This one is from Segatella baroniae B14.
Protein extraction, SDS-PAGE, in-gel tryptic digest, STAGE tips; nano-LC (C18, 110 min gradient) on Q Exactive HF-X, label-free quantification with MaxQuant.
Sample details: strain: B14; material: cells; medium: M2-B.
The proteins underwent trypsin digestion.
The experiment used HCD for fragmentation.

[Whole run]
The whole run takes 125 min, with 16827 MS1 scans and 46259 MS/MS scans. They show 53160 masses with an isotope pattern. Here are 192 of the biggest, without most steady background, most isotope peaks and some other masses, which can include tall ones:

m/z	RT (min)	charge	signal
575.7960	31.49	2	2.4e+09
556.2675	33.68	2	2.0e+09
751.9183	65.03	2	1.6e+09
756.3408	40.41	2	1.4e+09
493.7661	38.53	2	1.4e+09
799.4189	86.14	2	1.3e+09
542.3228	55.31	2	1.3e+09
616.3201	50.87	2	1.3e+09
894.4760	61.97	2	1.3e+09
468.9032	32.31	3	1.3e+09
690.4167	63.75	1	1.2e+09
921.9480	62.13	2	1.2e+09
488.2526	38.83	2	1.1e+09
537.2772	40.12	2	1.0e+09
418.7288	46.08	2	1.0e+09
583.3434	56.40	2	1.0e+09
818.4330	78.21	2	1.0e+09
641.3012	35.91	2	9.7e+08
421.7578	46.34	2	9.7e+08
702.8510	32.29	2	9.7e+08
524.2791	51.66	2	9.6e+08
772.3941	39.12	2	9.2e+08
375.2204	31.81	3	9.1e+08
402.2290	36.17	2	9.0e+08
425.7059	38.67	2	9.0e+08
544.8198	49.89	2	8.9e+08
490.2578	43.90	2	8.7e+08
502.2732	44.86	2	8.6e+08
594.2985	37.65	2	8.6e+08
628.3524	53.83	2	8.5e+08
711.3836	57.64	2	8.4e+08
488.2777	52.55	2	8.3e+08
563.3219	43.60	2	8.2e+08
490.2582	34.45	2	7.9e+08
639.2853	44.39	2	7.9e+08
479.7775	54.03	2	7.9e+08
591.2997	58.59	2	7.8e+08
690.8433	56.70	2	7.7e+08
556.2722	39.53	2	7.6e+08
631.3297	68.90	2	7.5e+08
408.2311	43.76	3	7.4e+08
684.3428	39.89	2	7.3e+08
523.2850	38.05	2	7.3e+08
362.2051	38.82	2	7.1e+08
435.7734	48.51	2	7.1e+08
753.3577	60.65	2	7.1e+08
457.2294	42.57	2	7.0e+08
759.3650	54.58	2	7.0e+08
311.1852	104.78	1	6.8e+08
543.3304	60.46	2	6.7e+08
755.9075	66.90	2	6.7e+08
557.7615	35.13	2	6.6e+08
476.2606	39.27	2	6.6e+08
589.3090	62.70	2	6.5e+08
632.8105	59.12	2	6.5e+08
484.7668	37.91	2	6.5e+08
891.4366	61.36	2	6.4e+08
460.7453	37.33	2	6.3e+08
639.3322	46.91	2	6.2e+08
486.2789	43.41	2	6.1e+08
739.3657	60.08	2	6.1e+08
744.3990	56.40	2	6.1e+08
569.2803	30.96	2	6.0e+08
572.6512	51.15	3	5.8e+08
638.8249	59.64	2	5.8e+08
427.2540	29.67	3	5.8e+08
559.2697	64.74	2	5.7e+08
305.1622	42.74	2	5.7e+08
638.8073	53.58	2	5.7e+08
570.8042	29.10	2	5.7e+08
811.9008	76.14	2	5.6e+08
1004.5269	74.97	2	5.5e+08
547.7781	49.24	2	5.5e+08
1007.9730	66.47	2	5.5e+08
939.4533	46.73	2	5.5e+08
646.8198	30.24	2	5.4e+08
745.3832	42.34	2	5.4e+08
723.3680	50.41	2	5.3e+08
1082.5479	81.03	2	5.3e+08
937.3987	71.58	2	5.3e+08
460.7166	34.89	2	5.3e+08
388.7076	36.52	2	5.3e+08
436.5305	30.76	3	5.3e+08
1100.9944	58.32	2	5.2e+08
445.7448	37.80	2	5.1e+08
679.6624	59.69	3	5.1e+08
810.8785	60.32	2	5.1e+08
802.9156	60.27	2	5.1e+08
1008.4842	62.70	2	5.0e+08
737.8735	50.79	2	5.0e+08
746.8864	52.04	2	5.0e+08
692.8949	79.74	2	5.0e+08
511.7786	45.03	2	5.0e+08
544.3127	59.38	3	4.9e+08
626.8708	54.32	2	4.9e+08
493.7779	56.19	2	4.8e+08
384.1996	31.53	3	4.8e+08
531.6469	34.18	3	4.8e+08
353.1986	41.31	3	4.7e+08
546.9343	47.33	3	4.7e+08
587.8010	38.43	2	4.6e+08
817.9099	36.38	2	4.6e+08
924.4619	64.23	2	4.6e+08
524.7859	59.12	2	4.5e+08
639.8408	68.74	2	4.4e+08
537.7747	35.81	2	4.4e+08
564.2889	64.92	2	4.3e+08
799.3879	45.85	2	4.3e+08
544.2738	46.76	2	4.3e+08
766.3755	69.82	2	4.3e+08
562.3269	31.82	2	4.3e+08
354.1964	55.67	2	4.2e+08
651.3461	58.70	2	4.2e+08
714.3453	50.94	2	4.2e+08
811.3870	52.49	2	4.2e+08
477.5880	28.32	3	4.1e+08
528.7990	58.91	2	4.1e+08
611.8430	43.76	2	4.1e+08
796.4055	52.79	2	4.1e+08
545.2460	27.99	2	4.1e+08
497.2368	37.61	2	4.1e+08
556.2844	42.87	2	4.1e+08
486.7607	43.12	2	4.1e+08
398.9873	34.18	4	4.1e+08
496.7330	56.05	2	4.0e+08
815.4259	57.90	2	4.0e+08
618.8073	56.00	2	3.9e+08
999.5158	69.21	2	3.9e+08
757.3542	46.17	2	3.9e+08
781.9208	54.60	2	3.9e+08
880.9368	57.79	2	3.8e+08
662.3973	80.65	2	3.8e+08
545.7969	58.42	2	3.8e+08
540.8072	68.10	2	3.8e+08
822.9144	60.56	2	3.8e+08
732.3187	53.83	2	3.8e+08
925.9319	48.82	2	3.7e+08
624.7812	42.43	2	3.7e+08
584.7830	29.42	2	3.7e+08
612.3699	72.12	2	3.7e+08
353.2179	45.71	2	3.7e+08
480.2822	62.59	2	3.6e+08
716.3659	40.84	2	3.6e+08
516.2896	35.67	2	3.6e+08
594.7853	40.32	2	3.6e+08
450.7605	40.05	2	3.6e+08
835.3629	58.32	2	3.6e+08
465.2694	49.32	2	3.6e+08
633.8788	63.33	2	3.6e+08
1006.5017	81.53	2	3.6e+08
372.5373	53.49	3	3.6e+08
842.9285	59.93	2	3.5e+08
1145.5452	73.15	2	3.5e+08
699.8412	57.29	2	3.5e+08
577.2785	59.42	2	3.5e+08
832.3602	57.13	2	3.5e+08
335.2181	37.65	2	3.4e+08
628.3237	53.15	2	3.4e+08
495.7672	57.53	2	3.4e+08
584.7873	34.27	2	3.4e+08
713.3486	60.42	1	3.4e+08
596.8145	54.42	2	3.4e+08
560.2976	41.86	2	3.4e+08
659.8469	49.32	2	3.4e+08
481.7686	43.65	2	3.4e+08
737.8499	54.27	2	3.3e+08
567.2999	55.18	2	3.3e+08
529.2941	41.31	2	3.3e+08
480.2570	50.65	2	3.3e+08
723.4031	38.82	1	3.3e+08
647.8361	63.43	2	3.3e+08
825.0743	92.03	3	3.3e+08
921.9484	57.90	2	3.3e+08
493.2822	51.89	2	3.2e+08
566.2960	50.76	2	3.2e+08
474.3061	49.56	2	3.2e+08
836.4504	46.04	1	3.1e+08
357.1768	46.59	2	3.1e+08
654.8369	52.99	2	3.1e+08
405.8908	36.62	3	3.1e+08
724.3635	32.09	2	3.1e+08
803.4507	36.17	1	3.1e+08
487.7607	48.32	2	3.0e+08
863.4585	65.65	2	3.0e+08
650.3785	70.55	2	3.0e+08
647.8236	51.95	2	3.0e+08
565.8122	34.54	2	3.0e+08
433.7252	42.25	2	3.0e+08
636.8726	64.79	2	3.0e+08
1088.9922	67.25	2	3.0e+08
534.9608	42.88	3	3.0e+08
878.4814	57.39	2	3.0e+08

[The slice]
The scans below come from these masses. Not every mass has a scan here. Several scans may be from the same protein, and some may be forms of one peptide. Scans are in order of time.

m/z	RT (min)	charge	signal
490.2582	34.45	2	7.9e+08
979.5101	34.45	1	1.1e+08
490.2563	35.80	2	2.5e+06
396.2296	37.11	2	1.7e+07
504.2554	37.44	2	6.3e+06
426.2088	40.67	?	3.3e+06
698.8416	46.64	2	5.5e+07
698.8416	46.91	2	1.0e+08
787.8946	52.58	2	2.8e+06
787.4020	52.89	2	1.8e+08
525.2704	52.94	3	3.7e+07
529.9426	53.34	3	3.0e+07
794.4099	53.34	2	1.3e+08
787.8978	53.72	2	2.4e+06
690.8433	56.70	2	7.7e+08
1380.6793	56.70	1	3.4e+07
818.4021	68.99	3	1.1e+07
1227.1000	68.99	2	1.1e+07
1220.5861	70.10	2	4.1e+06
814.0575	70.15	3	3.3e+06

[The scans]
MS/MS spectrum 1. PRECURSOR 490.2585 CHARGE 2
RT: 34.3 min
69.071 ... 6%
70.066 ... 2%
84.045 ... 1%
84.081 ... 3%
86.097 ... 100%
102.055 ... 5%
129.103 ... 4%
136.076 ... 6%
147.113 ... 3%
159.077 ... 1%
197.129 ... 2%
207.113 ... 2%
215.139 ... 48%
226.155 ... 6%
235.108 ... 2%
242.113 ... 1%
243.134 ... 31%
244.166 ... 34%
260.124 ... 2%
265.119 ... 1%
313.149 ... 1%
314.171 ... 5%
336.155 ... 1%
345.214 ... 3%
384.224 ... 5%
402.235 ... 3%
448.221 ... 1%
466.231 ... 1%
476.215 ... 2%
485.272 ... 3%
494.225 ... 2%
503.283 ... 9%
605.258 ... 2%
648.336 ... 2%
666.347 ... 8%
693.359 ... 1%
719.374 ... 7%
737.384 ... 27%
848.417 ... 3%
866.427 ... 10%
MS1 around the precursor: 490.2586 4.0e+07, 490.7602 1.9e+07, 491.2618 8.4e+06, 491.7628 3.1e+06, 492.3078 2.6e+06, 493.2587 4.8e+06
Ions assigned: 70.066 immonium P, 84.045 immonium E-H2O, 84.081 immonium K-NH3, 86.097 immonium L/I, 102.055 immonium E, 129.103 y1-H2O, 136.076 immonium Y, 147.113 y1, 159.077 internal TG, 207.113 internal AY-CO, 215.139 a2, 226.155 y2-H2O, 235.108 internal AY, 242.113 internal TGT-H2O, 243.134 b2, 244.166 y2, 260.124 internal TGT, 265.119 internal YT, 314.171 b3, 336.155 internal AYT, 345.214 y3, 384.224 y4-H2O, 402.235 y4, 485.272 y5-H2O, 503.283 y5, 648.336 y6-H2O, 666.347 y6, 719.374 y7-H2O, 737.384 y7, 848.417 y8-H2O, 866.427 y8
Sequences that fit:
#1 IEAYTGTPK | firm

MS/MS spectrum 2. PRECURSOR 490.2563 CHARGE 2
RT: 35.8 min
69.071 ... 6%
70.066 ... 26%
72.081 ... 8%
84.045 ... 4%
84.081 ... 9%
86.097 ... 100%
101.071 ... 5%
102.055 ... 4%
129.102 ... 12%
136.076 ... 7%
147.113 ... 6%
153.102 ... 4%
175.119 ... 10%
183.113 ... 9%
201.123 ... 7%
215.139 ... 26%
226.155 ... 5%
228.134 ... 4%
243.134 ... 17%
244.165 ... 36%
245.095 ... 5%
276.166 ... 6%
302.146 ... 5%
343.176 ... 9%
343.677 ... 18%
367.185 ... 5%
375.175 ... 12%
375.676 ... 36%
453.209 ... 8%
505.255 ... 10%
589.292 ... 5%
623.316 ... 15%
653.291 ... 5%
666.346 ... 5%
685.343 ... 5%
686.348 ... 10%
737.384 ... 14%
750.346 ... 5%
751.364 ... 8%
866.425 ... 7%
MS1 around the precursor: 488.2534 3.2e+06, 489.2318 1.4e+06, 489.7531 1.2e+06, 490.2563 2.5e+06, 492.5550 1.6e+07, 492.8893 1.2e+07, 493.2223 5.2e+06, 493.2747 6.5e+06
The same precursor as scan 1. The peaks in common include that scan's b2, y1, y2, y6, y7 and y8.
Ions assigned: 70.066 immonium P, 84.045 immonium E-H2O, 84.081 immonium K-NH3, 86.097 immonium L/I, 102.055 immonium E, 129.102 y1-H2O, 136.076 immonium Y, 147.113 y1, 215.139 a2, 226.155 y2-H2O, 243.134 b2, 244.165 y2, 666.346 y6, 737.384 y7, 866.425 y8
Sequences that fit:
#1 IEAYTGTPK | firm

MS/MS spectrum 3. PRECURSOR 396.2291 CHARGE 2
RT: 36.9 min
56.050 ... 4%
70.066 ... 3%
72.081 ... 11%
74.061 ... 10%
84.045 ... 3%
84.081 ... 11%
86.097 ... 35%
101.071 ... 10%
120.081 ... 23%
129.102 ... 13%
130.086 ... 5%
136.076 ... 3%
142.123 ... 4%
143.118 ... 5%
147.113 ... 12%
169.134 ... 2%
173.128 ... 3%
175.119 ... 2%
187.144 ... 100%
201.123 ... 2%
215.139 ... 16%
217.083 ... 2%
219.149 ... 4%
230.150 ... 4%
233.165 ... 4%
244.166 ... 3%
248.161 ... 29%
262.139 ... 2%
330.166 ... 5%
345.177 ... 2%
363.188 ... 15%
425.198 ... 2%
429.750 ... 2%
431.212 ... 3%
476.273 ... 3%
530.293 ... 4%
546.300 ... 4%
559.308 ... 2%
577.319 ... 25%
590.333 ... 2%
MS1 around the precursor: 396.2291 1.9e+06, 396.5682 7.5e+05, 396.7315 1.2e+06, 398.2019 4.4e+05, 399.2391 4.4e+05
Ions assigned: 74.061 a1, 84.081 immonium K-NH3, 86.097 immonium L/I, 129.102 y1-H2O, 130.086 y1-NH3, 147.113 y1, 187.144 a2, 215.139 b2, 217.083 internal DT, 230.150 y2-H2O, 248.161 y2, 330.166 internal TID, 345.177 y3-H2O, 363.188 y3, 431.212 internal TIDT, 476.273 y4, 559.308 y5-H2O, 577.319 y5
Sequences that fit:
#1 TITIDTK | firm

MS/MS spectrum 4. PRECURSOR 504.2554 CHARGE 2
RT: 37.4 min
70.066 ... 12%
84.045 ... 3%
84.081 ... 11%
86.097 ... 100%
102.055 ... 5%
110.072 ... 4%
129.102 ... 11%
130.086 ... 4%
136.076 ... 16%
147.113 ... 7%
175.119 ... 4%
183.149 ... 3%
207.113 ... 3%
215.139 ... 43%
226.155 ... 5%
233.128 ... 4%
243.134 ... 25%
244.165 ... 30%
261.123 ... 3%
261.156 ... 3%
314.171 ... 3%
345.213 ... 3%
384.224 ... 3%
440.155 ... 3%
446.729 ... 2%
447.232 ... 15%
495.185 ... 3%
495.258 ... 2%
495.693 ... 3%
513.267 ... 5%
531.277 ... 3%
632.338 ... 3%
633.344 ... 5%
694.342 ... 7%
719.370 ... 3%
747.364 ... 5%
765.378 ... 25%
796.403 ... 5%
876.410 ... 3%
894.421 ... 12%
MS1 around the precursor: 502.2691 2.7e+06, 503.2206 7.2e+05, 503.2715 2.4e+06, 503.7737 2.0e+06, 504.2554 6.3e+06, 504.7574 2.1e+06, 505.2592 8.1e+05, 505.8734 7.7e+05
Against scan 1, the neutral mass is about 27.99 Da heavier. The peaks in common include that scan's b2, b3, y1, y2 and y3. Moved by the same mass: that scan's y5 to 531.277, y6 to 694.342, y7 to 765.378, y8 to 894.421.
Ions assigned: 70.066 immonium P, 84.045 immonium E-H2O, 84.081 immonium K-NH3, 86.097 immonium L/I, 102.055 immonium E, 129.102 y1-H2O, 130.086 y1-NH3, 136.076 immonium Y, 147.113 y1, 215.139 a2, 226.155 y2-H2O, 243.134 b2, 244.165 y2, 314.171 b3, 345.213 y3, 384.224 y4-H2O, 513.267 y5-H2O, 531.277 y5, 694.342 y6, 747.364 y7-H2O, 765.378 y7, 876.410 y8-H2O, 894.421 y8
Sequences that fit:
#1 IEAYT(+27.99)GTPK | good

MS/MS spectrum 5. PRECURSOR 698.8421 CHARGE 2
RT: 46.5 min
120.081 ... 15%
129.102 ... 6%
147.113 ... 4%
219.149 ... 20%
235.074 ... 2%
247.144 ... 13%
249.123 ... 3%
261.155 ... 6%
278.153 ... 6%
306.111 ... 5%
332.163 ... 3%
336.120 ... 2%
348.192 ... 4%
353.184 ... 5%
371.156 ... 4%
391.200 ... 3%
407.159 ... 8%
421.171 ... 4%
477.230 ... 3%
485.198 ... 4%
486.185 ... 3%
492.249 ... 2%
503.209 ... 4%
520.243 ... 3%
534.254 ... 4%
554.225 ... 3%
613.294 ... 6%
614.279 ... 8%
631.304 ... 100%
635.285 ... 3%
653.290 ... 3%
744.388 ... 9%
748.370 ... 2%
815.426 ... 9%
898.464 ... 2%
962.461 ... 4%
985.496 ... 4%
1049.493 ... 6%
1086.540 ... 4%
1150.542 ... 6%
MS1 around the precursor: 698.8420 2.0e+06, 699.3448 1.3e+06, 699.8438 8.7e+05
Ions assigned: 120.081 immonium F, 129.102 y1-H2O, 147.113 y1, 219.149 a2, 235.074 internal SM(+15.99), 247.144 b2, 249.123 internal FT, 261.155 y2, 306.111 internal SM(+15.99)A, 332.163 internal M(+15.99)AI, 336.120 internal TSM(+15.99), 348.192 b3, 371.156 internal PGSE, 407.159 internal TSM(+15.99)A, 477.230 y4, 485.198 internal PGSEN, 534.254 y5, 613.294 y6-H2O, 614.279 y6-NH3, 631.304 y6, 635.285 b6-H2O, 653.290 b6, 744.388 y7, 748.370 b7-H2O, 815.426 y8, 898.464 y9-CH4SO, 962.461 y9, 985.496 y10-CH4SO, 1049.493 y10, 1086.540 y11-CH4SO, 1150.542 y11
Sequences that fit:
#1 VFTSM(+15.99)AIPGSENK | firm

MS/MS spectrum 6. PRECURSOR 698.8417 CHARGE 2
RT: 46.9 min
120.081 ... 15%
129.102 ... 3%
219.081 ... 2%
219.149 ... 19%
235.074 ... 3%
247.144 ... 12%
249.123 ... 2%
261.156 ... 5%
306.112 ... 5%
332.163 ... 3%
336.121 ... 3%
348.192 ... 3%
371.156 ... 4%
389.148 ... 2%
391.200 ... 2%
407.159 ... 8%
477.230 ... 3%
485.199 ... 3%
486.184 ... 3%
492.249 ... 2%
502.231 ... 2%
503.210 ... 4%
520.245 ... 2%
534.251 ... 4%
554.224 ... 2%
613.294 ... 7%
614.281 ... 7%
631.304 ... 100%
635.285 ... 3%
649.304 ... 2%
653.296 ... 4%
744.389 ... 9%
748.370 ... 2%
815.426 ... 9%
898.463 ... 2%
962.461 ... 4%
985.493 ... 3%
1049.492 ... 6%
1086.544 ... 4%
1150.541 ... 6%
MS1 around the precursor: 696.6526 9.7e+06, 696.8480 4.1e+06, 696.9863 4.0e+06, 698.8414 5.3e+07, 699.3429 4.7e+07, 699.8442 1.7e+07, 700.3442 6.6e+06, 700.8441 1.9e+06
The same precursor as scan 5 and at about the same time. The peaks in common include scan 5's y4, y5, y6, y7, y8, y9, y10 and y11.
Ions assigned: 120.081 immonium F, 129.102 y1-H2O, 219.081 internal M(+15.99)A, 219.149 a2, 235.074 internal SM(+15.99), 247.144 b2, 249.123 internal FT, 261.156 y2, 306.112 internal SM(+15.99)A, 332.163 internal M(+15.99)AI, 336.121 internal TSM(+15.99), 348.192 b3, 371.156 internal PGSE, 407.159 internal TSM(+15.99)A, 477.230 y4, 485.199 internal PGSEN, 534.251 y5, 613.294 y6-H2O, 614.281 y6-NH3, 631.304 y6, 635.285 b6-H2O, 649.304 y12^2, 653.296 b6, 744.389 y7, 748.370 b7-H2O, 815.426 y8, 898.463 y9-CH4SO, 962.461 y9, 985.493 y10-CH4SO, 1049.492 y10, 1086.544 y11-CH4SO, 1150.541 y11
Sequences that fit:
#1 VFTSM(+15.99)AIPGSENK | firm

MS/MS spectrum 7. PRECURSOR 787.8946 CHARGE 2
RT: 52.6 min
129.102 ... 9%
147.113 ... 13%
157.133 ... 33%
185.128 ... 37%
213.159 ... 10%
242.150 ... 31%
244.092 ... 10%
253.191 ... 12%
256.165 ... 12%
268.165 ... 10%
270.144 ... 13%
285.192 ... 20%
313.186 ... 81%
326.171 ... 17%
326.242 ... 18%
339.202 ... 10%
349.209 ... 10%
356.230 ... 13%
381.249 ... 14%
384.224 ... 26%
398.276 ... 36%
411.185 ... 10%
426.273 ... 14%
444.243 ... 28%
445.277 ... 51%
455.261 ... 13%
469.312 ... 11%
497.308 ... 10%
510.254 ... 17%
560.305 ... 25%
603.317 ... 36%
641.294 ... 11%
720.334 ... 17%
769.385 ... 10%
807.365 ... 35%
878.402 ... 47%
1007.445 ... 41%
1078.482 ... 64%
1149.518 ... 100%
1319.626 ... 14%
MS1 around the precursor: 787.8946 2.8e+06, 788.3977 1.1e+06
Ions assigned: 129.102 y1-H2O, 147.113 y1, 157.133 a2, 185.128 b2, 242.150 internal LAG, 256.165 b3, 285.192 a4, 313.186 b4, 398.276 a5, 426.273 b5, 445.277 y4, 469.312 a6, 497.308 b6, 560.305 y5, 720.334 y6, 807.365 y7, 878.402 y8, 1007.445 y9, 1078.482 y10, 1149.518 y11, 1319.626 y13
Sequences that fit:
#1 ALAGIAAEASC(+57.02)N(+0.98)NAIK | good

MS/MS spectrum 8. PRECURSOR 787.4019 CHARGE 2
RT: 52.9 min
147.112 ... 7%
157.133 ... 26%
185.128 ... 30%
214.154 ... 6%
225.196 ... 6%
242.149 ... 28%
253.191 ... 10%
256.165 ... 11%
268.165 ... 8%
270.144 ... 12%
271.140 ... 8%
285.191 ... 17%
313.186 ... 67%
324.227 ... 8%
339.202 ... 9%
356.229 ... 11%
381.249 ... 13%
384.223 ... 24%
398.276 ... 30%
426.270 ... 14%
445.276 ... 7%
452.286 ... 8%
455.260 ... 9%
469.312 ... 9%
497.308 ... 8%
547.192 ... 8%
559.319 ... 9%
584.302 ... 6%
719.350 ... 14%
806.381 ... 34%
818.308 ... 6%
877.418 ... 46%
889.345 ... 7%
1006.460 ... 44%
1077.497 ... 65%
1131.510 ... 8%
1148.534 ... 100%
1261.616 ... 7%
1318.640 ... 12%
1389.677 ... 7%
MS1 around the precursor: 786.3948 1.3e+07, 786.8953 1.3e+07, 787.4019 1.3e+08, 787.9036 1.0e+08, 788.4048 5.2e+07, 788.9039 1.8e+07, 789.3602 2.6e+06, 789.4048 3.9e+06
Relative to scan 7, the neutral mass is about 0.99 Da lighter. The peaks in common include that scan's b2, b3, b4, b5, b6, y1 and y4. Moved by the same mass: that scan's y5 to 559.319, y6 to 719.350, y7 to 806.381, y8 to 877.418, y9 to 1006.460.
Ions assigned: 147.112 y1, 157.133 a2, 185.128 b2, 242.149 internal LAG, 256.165 b3, 285.191 a4, 313.186 b4, 398.276 a5, 426.270 b5, 445.276 y4, 469.312 a6, 497.308 b6, 559.319 y5, 719.350 y6, 806.381 y7, 877.418 y8, 1006.460 y9, 1077.497 y10, 1131.510 y11-NH3, 1148.534 y11, 1261.616 y12, 1318.640 y13, 1389.677 y14
Sequences that fit:
#1 ALAGIAAEASC(+57.02)NNAIK | firm

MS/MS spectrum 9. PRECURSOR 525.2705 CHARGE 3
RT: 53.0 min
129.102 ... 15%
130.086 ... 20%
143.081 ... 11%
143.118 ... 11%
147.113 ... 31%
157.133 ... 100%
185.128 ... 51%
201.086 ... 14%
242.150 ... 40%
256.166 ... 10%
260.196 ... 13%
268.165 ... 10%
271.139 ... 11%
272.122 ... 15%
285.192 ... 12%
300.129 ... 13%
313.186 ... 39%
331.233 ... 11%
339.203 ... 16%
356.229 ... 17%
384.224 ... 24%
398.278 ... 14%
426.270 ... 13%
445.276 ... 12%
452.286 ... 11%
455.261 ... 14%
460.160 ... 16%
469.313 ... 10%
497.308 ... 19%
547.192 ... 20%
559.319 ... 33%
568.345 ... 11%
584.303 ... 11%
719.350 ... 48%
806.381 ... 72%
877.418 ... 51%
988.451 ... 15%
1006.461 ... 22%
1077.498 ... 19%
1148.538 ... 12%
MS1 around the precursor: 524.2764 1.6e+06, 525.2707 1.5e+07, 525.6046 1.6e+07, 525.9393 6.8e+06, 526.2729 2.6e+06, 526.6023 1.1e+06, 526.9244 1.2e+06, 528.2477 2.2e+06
Same neutral mass as scan 8, at another charge and at about the same time. Recurring here: that scan's y4, y5, y6, y7, y8, y9, y10 and y11.
Ions assigned: 129.102 y1-H2O, 130.086 y1-NH3, 143.081 internal AA, 147.113 y1, 157.133 a2, 185.128 b2, 201.086 internal AE, 242.150 internal LAG, 256.166 b3, 260.196 y2, 272.122 internal AAE, 285.192 a4, 300.129 internal NNA, 313.186 b4, 331.233 y3, 398.278 a5, 426.270 b5, 445.276 y4, 460.160 internal C(+57.02)NNA, 469.313 a6, 497.308 b6, 559.319 y5, 568.345 b7, 719.350 y6, 806.381 y7, 877.418 y8, 988.451 y9-H2O, 1006.461 y9, 1077.498 y10, 1148.538 y11
Sequences that fit:
#1 ALAGIAAEASC(+57.02)NNAIK | firm

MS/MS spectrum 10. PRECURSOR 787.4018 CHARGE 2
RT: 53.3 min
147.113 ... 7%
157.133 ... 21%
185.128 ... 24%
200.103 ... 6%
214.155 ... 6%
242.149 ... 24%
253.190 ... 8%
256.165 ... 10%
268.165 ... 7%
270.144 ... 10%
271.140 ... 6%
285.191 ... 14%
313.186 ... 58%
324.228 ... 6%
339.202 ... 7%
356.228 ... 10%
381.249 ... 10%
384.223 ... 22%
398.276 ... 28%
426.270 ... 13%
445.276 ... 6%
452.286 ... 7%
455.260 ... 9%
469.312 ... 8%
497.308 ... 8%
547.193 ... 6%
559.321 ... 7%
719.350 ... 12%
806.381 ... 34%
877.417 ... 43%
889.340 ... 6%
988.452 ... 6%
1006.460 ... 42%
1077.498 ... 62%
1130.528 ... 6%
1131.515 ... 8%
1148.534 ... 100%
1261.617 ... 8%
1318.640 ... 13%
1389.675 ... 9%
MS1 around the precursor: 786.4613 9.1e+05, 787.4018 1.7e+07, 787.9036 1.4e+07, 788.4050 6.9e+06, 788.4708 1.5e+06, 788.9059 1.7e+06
The same precursor as scan 8 and at about the same time. The peaks in common include scan 8's y7, y8, y9, y10, y11, y12, y13 and y14.
Ions assigned: 147.113 y1, 157.133 a2, 185.128 b2, 242.149 internal LAG, 256.165 b3, 285.191 a4, 313.186 b4, 398.276 a5, 426.270 b5, 445.276 y4, 469.312 a6, 497.308 b6, 559.321 y5, 719.350 y6, 806.381 y7, 877.417 y8, 988.452 y9-H2O, 1006.460 y9, 1077.498 y10, 1130.528 y11-H2O, 1131.515 y11-NH3, 1148.534 y11, 1261.617 y12, 1318.640 y13, 1389.675 y14
Sequences that fit:
#1 ALAGIAAEASC(+57.02)NNAIK | firm

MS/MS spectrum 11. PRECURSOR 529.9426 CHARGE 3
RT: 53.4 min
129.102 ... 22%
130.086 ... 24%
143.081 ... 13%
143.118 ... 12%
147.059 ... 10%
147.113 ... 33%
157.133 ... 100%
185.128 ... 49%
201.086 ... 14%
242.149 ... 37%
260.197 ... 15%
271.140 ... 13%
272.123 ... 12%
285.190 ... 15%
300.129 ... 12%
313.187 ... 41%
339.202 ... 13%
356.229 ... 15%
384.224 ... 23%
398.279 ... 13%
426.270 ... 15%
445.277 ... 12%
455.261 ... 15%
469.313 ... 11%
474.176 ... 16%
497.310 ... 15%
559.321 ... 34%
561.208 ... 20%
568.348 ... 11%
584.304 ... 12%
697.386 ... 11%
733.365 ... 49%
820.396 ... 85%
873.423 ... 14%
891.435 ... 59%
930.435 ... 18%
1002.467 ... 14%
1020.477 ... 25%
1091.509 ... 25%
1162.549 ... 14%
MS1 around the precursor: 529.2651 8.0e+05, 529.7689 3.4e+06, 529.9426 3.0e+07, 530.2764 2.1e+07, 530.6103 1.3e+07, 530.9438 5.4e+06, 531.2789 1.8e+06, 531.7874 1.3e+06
Relative to scan 9, the neutral mass is about 14.02 Da heavier. The peaks in common include that scan's b4, b5, b6, b7, y1, y2, y4 and y5. Moved by the same mass: that scan's y6 to 733.365, y7 to 820.396, y8 to 891.435, y9 to 1020.477, y10 to 1091.509.
Ions assigned: 129.102 y1-H2O, 130.086 y1-NH3, 143.081 internal AA, 147.113 y1, 157.133 a2, 185.128 b2, 201.086 internal AE, 242.149 internal LAG, 260.197 y2, 272.123 internal AAE, 285.190 a4, 300.129 internal NNA, 313.187 b4, 398.279 a5, 426.270 b5, 445.277 y4, 469.313 a6, 474.176 internal C(+71.04)NNA, 497.310 b6, 559.321 y5, 568.348 b7, 697.386 b8, 733.365 y6, 820.396 y7, 873.423 y8-H2O, 891.435 y8, 1002.467 y9-H2O, 1020.477 y9, 1091.509 y10, 1162.549 y11
Sequences that fit:
#1 ALAGIAAEASC(+71.04)NNAIK | good

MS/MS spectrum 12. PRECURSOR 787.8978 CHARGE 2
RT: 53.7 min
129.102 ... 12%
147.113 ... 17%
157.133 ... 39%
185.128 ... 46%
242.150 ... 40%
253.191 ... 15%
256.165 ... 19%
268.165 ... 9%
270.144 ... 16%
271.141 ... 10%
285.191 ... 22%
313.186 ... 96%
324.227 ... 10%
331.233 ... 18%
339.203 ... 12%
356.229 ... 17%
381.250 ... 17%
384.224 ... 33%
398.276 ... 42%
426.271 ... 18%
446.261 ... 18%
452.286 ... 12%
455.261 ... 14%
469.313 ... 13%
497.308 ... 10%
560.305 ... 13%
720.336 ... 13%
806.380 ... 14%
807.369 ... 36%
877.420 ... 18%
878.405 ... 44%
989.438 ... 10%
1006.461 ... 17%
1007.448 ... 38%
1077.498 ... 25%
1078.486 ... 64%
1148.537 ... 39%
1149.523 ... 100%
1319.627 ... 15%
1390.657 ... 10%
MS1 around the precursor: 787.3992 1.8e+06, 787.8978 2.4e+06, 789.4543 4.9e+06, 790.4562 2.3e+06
The same precursor as scan 7. A modification may sit on another residue here, which would move the fragments between the two sites. Shared peaks include that scan's y5, y6, y7, y8, y9, y10, y11 and y13.
Ions assigned: 129.102 y1-H2O, 147.113 y1, 157.133 a2, 185.128 b2, 242.150 internal LAG, 256.165 b3, 285.191 a4, 313.186 b4, 331.233 y3, 398.276 a5, 426.271 b5, 446.261 y4, 469.313 a6, 497.308 b6, 560.305 y5, 720.336 y6, 807.369 y7, 878.405 y8, 989.438 y9-H2O, 1007.448 y9, 1078.486 y10, 1149.523 y11, 1319.627 y13, 1390.657 y14
Sequences that fit:
#1 ALAGIAAEASC(+57.02)NN(+0.98)AIK | good

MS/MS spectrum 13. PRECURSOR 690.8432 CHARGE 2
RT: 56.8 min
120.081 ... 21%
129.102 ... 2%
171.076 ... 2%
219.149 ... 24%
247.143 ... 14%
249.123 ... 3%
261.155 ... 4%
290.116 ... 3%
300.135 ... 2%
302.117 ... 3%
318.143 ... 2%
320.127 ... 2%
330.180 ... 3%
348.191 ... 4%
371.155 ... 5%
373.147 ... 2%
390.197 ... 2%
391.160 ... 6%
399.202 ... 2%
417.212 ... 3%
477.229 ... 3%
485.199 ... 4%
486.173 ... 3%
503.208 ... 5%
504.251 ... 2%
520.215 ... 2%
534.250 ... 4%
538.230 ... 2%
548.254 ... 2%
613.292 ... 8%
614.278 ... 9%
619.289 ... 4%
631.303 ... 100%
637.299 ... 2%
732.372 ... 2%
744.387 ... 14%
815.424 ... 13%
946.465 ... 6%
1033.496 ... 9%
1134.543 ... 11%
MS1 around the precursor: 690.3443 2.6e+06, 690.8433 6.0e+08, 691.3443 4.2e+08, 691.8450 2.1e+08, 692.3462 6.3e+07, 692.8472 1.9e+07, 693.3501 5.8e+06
Compared with scan 6, the neutral mass is about 16.00 Da lighter. Shared peaks include that scan's b2, b3, y2, y4, y5, y6, y7 and y8. Shifted by that mass: that scan's b6 to 637.299, y9 to 946.465, y10 to 1033.496, y11 to 1134.543.
Ions assigned: 120.081 immonium F, 129.102 y1-H2O, 219.149 a2, 247.143 b2, 249.123 internal FT, 261.155 y2, 290.116 internal SMA, 302.117 internal TSM-H2O, 320.127 internal TSM, 330.180 b3-H2O, 348.191 b3, 371.155 internal PGSE, 390.197 y3, 391.160 internal TSMA, 417.212 b4-H2O, 477.229 y4, 485.199 internal PGSEN, 534.250 y5, 548.254 b5-H2O, 613.292 y6-H2O, 614.278 y6-NH3, 619.289 b6-H2O, 631.303 y6, 637.299 b6, 732.372 b7-H2O, 744.387 y7, 815.424 y8, 946.465 y9, 1033.496 y10, 1134.543 y11
Sequences that fit:
#1 VFTSMAIPGSENK | firm

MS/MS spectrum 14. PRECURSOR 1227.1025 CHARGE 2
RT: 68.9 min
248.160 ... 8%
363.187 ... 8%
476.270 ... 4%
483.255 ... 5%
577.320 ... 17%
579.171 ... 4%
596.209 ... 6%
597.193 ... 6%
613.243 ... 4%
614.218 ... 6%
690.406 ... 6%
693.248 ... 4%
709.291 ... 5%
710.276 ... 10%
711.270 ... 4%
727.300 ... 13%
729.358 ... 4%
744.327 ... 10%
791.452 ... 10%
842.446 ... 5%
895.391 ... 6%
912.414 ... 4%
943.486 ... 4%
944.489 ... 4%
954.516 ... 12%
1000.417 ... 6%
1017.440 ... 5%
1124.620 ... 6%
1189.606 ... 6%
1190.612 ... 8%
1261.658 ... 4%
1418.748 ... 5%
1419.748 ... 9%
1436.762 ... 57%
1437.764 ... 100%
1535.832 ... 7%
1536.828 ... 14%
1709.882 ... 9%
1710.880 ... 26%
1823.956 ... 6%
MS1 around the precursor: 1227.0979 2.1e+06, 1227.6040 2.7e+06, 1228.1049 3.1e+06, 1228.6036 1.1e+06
Against scan 3, this peptide measures about 1661.75 Da heavier. The peaks in common include that scan's y2, y3, y4 and y5.
Ions assigned: 248.160 y2, 363.187 y3, 476.270 y4, 483.255 internal PTNGI, 577.320 y5, 614.218 b7-NH3, 690.406 y6, 727.300 b8-NH3, 744.327 b8, 791.452 y7, 954.516 y8, 1000.417 b10-NH3, 1017.440 b10, 1124.620 y10, 1418.748 y13-H2O, 1419.748 y13-NH3, 1436.762 y13, 1535.832 y14, 1709.882 y15
Sequences that fit:
#1 NNGGSSNIC(+71.04)VPTNGIYTITIDTK | good

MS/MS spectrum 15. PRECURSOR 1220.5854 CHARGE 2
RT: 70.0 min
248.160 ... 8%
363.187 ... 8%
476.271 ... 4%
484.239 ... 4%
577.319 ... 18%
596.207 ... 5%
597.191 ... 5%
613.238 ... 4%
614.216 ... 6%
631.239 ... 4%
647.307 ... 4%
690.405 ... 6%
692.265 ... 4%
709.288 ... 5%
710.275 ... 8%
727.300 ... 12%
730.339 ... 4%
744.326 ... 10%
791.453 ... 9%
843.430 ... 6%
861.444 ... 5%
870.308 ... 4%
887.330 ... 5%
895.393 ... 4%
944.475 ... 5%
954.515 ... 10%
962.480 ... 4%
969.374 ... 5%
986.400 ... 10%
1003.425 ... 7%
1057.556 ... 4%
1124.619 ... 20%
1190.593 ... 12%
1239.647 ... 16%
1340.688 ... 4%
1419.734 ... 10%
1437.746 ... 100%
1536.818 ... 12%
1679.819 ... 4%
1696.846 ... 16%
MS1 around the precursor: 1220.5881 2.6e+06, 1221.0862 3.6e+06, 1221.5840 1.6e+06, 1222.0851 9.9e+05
Against scan 14, the neutral mass is about 13.03 Da lighter. Shared peaks include that scan's y2, y3, y4, y5, y6, y7, y8 and y10. Moved by the same mass: scan 14's y15 to 1696.846.
Ions assigned: 248.160 y2, 363.187 y3, 476.271 y4, 484.239 internal PTN(+0.98)GI, 577.319 y5, 613.238 b7-H2O, 614.216 b7-NH3, 631.239 b7, 647.307 internal PTN(+0.98)GIY, 690.405 y6, 727.300 b8-NH3, 744.326 b8, 791.453 y7, 887.330 b9-NH3, 954.515 y8, 986.400 b10-NH3, 1003.425 b10, 1124.619 y10, 1239.647 y11, 1340.688 y12, 1419.734 y13-H2O, 1437.746 y13, 1536.818 y14, 1679.819 y15-NH3, 1696.846 y15
Sequences that fit:
#1 NNGGSSNIC(+57.02)VPTN(+0.98)GIYTITIDTK | firm

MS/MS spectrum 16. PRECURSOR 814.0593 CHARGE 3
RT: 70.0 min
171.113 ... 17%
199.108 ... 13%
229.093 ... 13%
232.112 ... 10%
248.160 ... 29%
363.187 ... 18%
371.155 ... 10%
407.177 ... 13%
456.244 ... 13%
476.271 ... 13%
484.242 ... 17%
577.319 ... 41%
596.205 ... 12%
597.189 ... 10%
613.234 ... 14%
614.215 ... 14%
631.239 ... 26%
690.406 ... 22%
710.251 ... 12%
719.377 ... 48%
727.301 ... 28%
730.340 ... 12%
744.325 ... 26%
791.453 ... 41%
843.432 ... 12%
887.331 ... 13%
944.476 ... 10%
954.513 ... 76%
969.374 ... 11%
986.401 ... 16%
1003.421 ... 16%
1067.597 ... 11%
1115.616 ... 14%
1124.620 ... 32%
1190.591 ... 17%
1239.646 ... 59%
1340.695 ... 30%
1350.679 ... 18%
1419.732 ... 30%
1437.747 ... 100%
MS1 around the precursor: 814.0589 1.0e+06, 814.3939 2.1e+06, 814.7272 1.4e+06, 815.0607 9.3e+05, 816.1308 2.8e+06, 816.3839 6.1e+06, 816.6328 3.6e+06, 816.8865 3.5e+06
The same neutral mass as scan 15, in a different charge state and at about the same time. Shared peaks include that scan's y5, y6, y7, y8, y10, y11, y12 and y13.
Ions assigned: 171.113 internal GI, 199.108 internal PT, 229.093 b2, 248.160 y2, 363.187 y3, 371.155 internal PTN(+0.98)G, 476.271 y4, 484.242 internal PTN(+0.98)GI, 577.319 y5, 613.234 b7-H2O, 614.215 b7-NH3, 631.239 b7, 690.406 y6, 719.377 y13^2, 727.301 b8-NH3, 744.325 b8, 791.453 y7, 887.331 b9-NH3, 954.513 y8, 986.401 b10-NH3, 1003.421 b10, 1067.597 y9, 1124.620 y10, 1239.646 y11, 1340.695 y12, 1419.732 y13-H2O, 1437.747 y13
Sequences that fit:
#1 NNGGSSNIC(+57.02)VPTN(+0.98)GIYTITIDTK | firm

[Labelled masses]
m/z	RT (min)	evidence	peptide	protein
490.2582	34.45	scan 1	IEAYTGTPK	Outer membrane protein (D8DXY1)
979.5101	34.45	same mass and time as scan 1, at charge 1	IEAYTGTPK	Outer membrane protein (D8DXY1)
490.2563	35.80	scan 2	IEAYTGTPK	Outer membrane protein (D8DXY1)
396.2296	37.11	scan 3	TITIDTK	Outer membrane protein (D8DXY1)
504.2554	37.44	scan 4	IEAYT(+27.99)GTPK	Outer membrane protein (D8DXY1)
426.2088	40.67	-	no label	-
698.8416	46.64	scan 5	VFTSM(+15.99)AIPGSENK	Outer membrane protein (D8DXY1)
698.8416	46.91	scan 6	VFTSM(+15.99)AIPGSENK	Outer membrane protein (D8DXY1)
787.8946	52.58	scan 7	ALAGIAAEASC(+57.02)N(+0.98)NAIK	Outer membrane protein (D8DXY1)
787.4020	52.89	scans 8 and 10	ALAGIAAEASC(+57.02)NNAIK	Outer membrane protein (D8DXY1)
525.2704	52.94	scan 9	ALAGIAAEASC(+57.02)NNAIK	Outer membrane protein (D8DXY1)
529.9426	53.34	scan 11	ALAGIAAEASC(+71.04)NNAIK	Outer membrane protein (D8DXY1)
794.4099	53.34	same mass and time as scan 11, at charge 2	ALAGIAAEASC(+71.04)NNAIK	Outer membrane protein (D8DXY1)
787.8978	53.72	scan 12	ALAGIAAEASC(+57.02)NN(+0.98)AIK	Outer membrane protein (D8DXY1)
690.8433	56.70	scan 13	VFTSMAIPGSENK	Outer membrane protein (D8DXY1)
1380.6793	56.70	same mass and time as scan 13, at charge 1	VFTSMAIPGSENK	Outer membrane protein (D8DXY1)
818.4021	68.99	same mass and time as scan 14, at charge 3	NNGGSSNIC(+71.04)VPTNGIYTITIDTK	Outer membrane protein (D8DXY1)
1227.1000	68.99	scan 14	NNGGSSNIC(+71.04)VPTNGIYTITIDTK	Outer membrane protein (D8DXY1)
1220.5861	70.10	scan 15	NNGGSSNIC(+57.02)VPTN(+0.98)GIYTITIDTK	Outer membrane protein (D8DXY1)
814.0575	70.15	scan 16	NNGGSSNIC(+57.02)VPTN(+0.98)GIYTITIDTK	Outer membrane protein (D8DXY1)

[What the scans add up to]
- Scans 1, 2, 3, 4, 5, 6, 7, 8, 9, 10, 11, 12, 13, 14, 15 and 16: 5 peptides of Outer membrane protein (PBR_0330, D8DXY1, Segatella baroniae). These scans cover residues 253-313 of its 402 residues.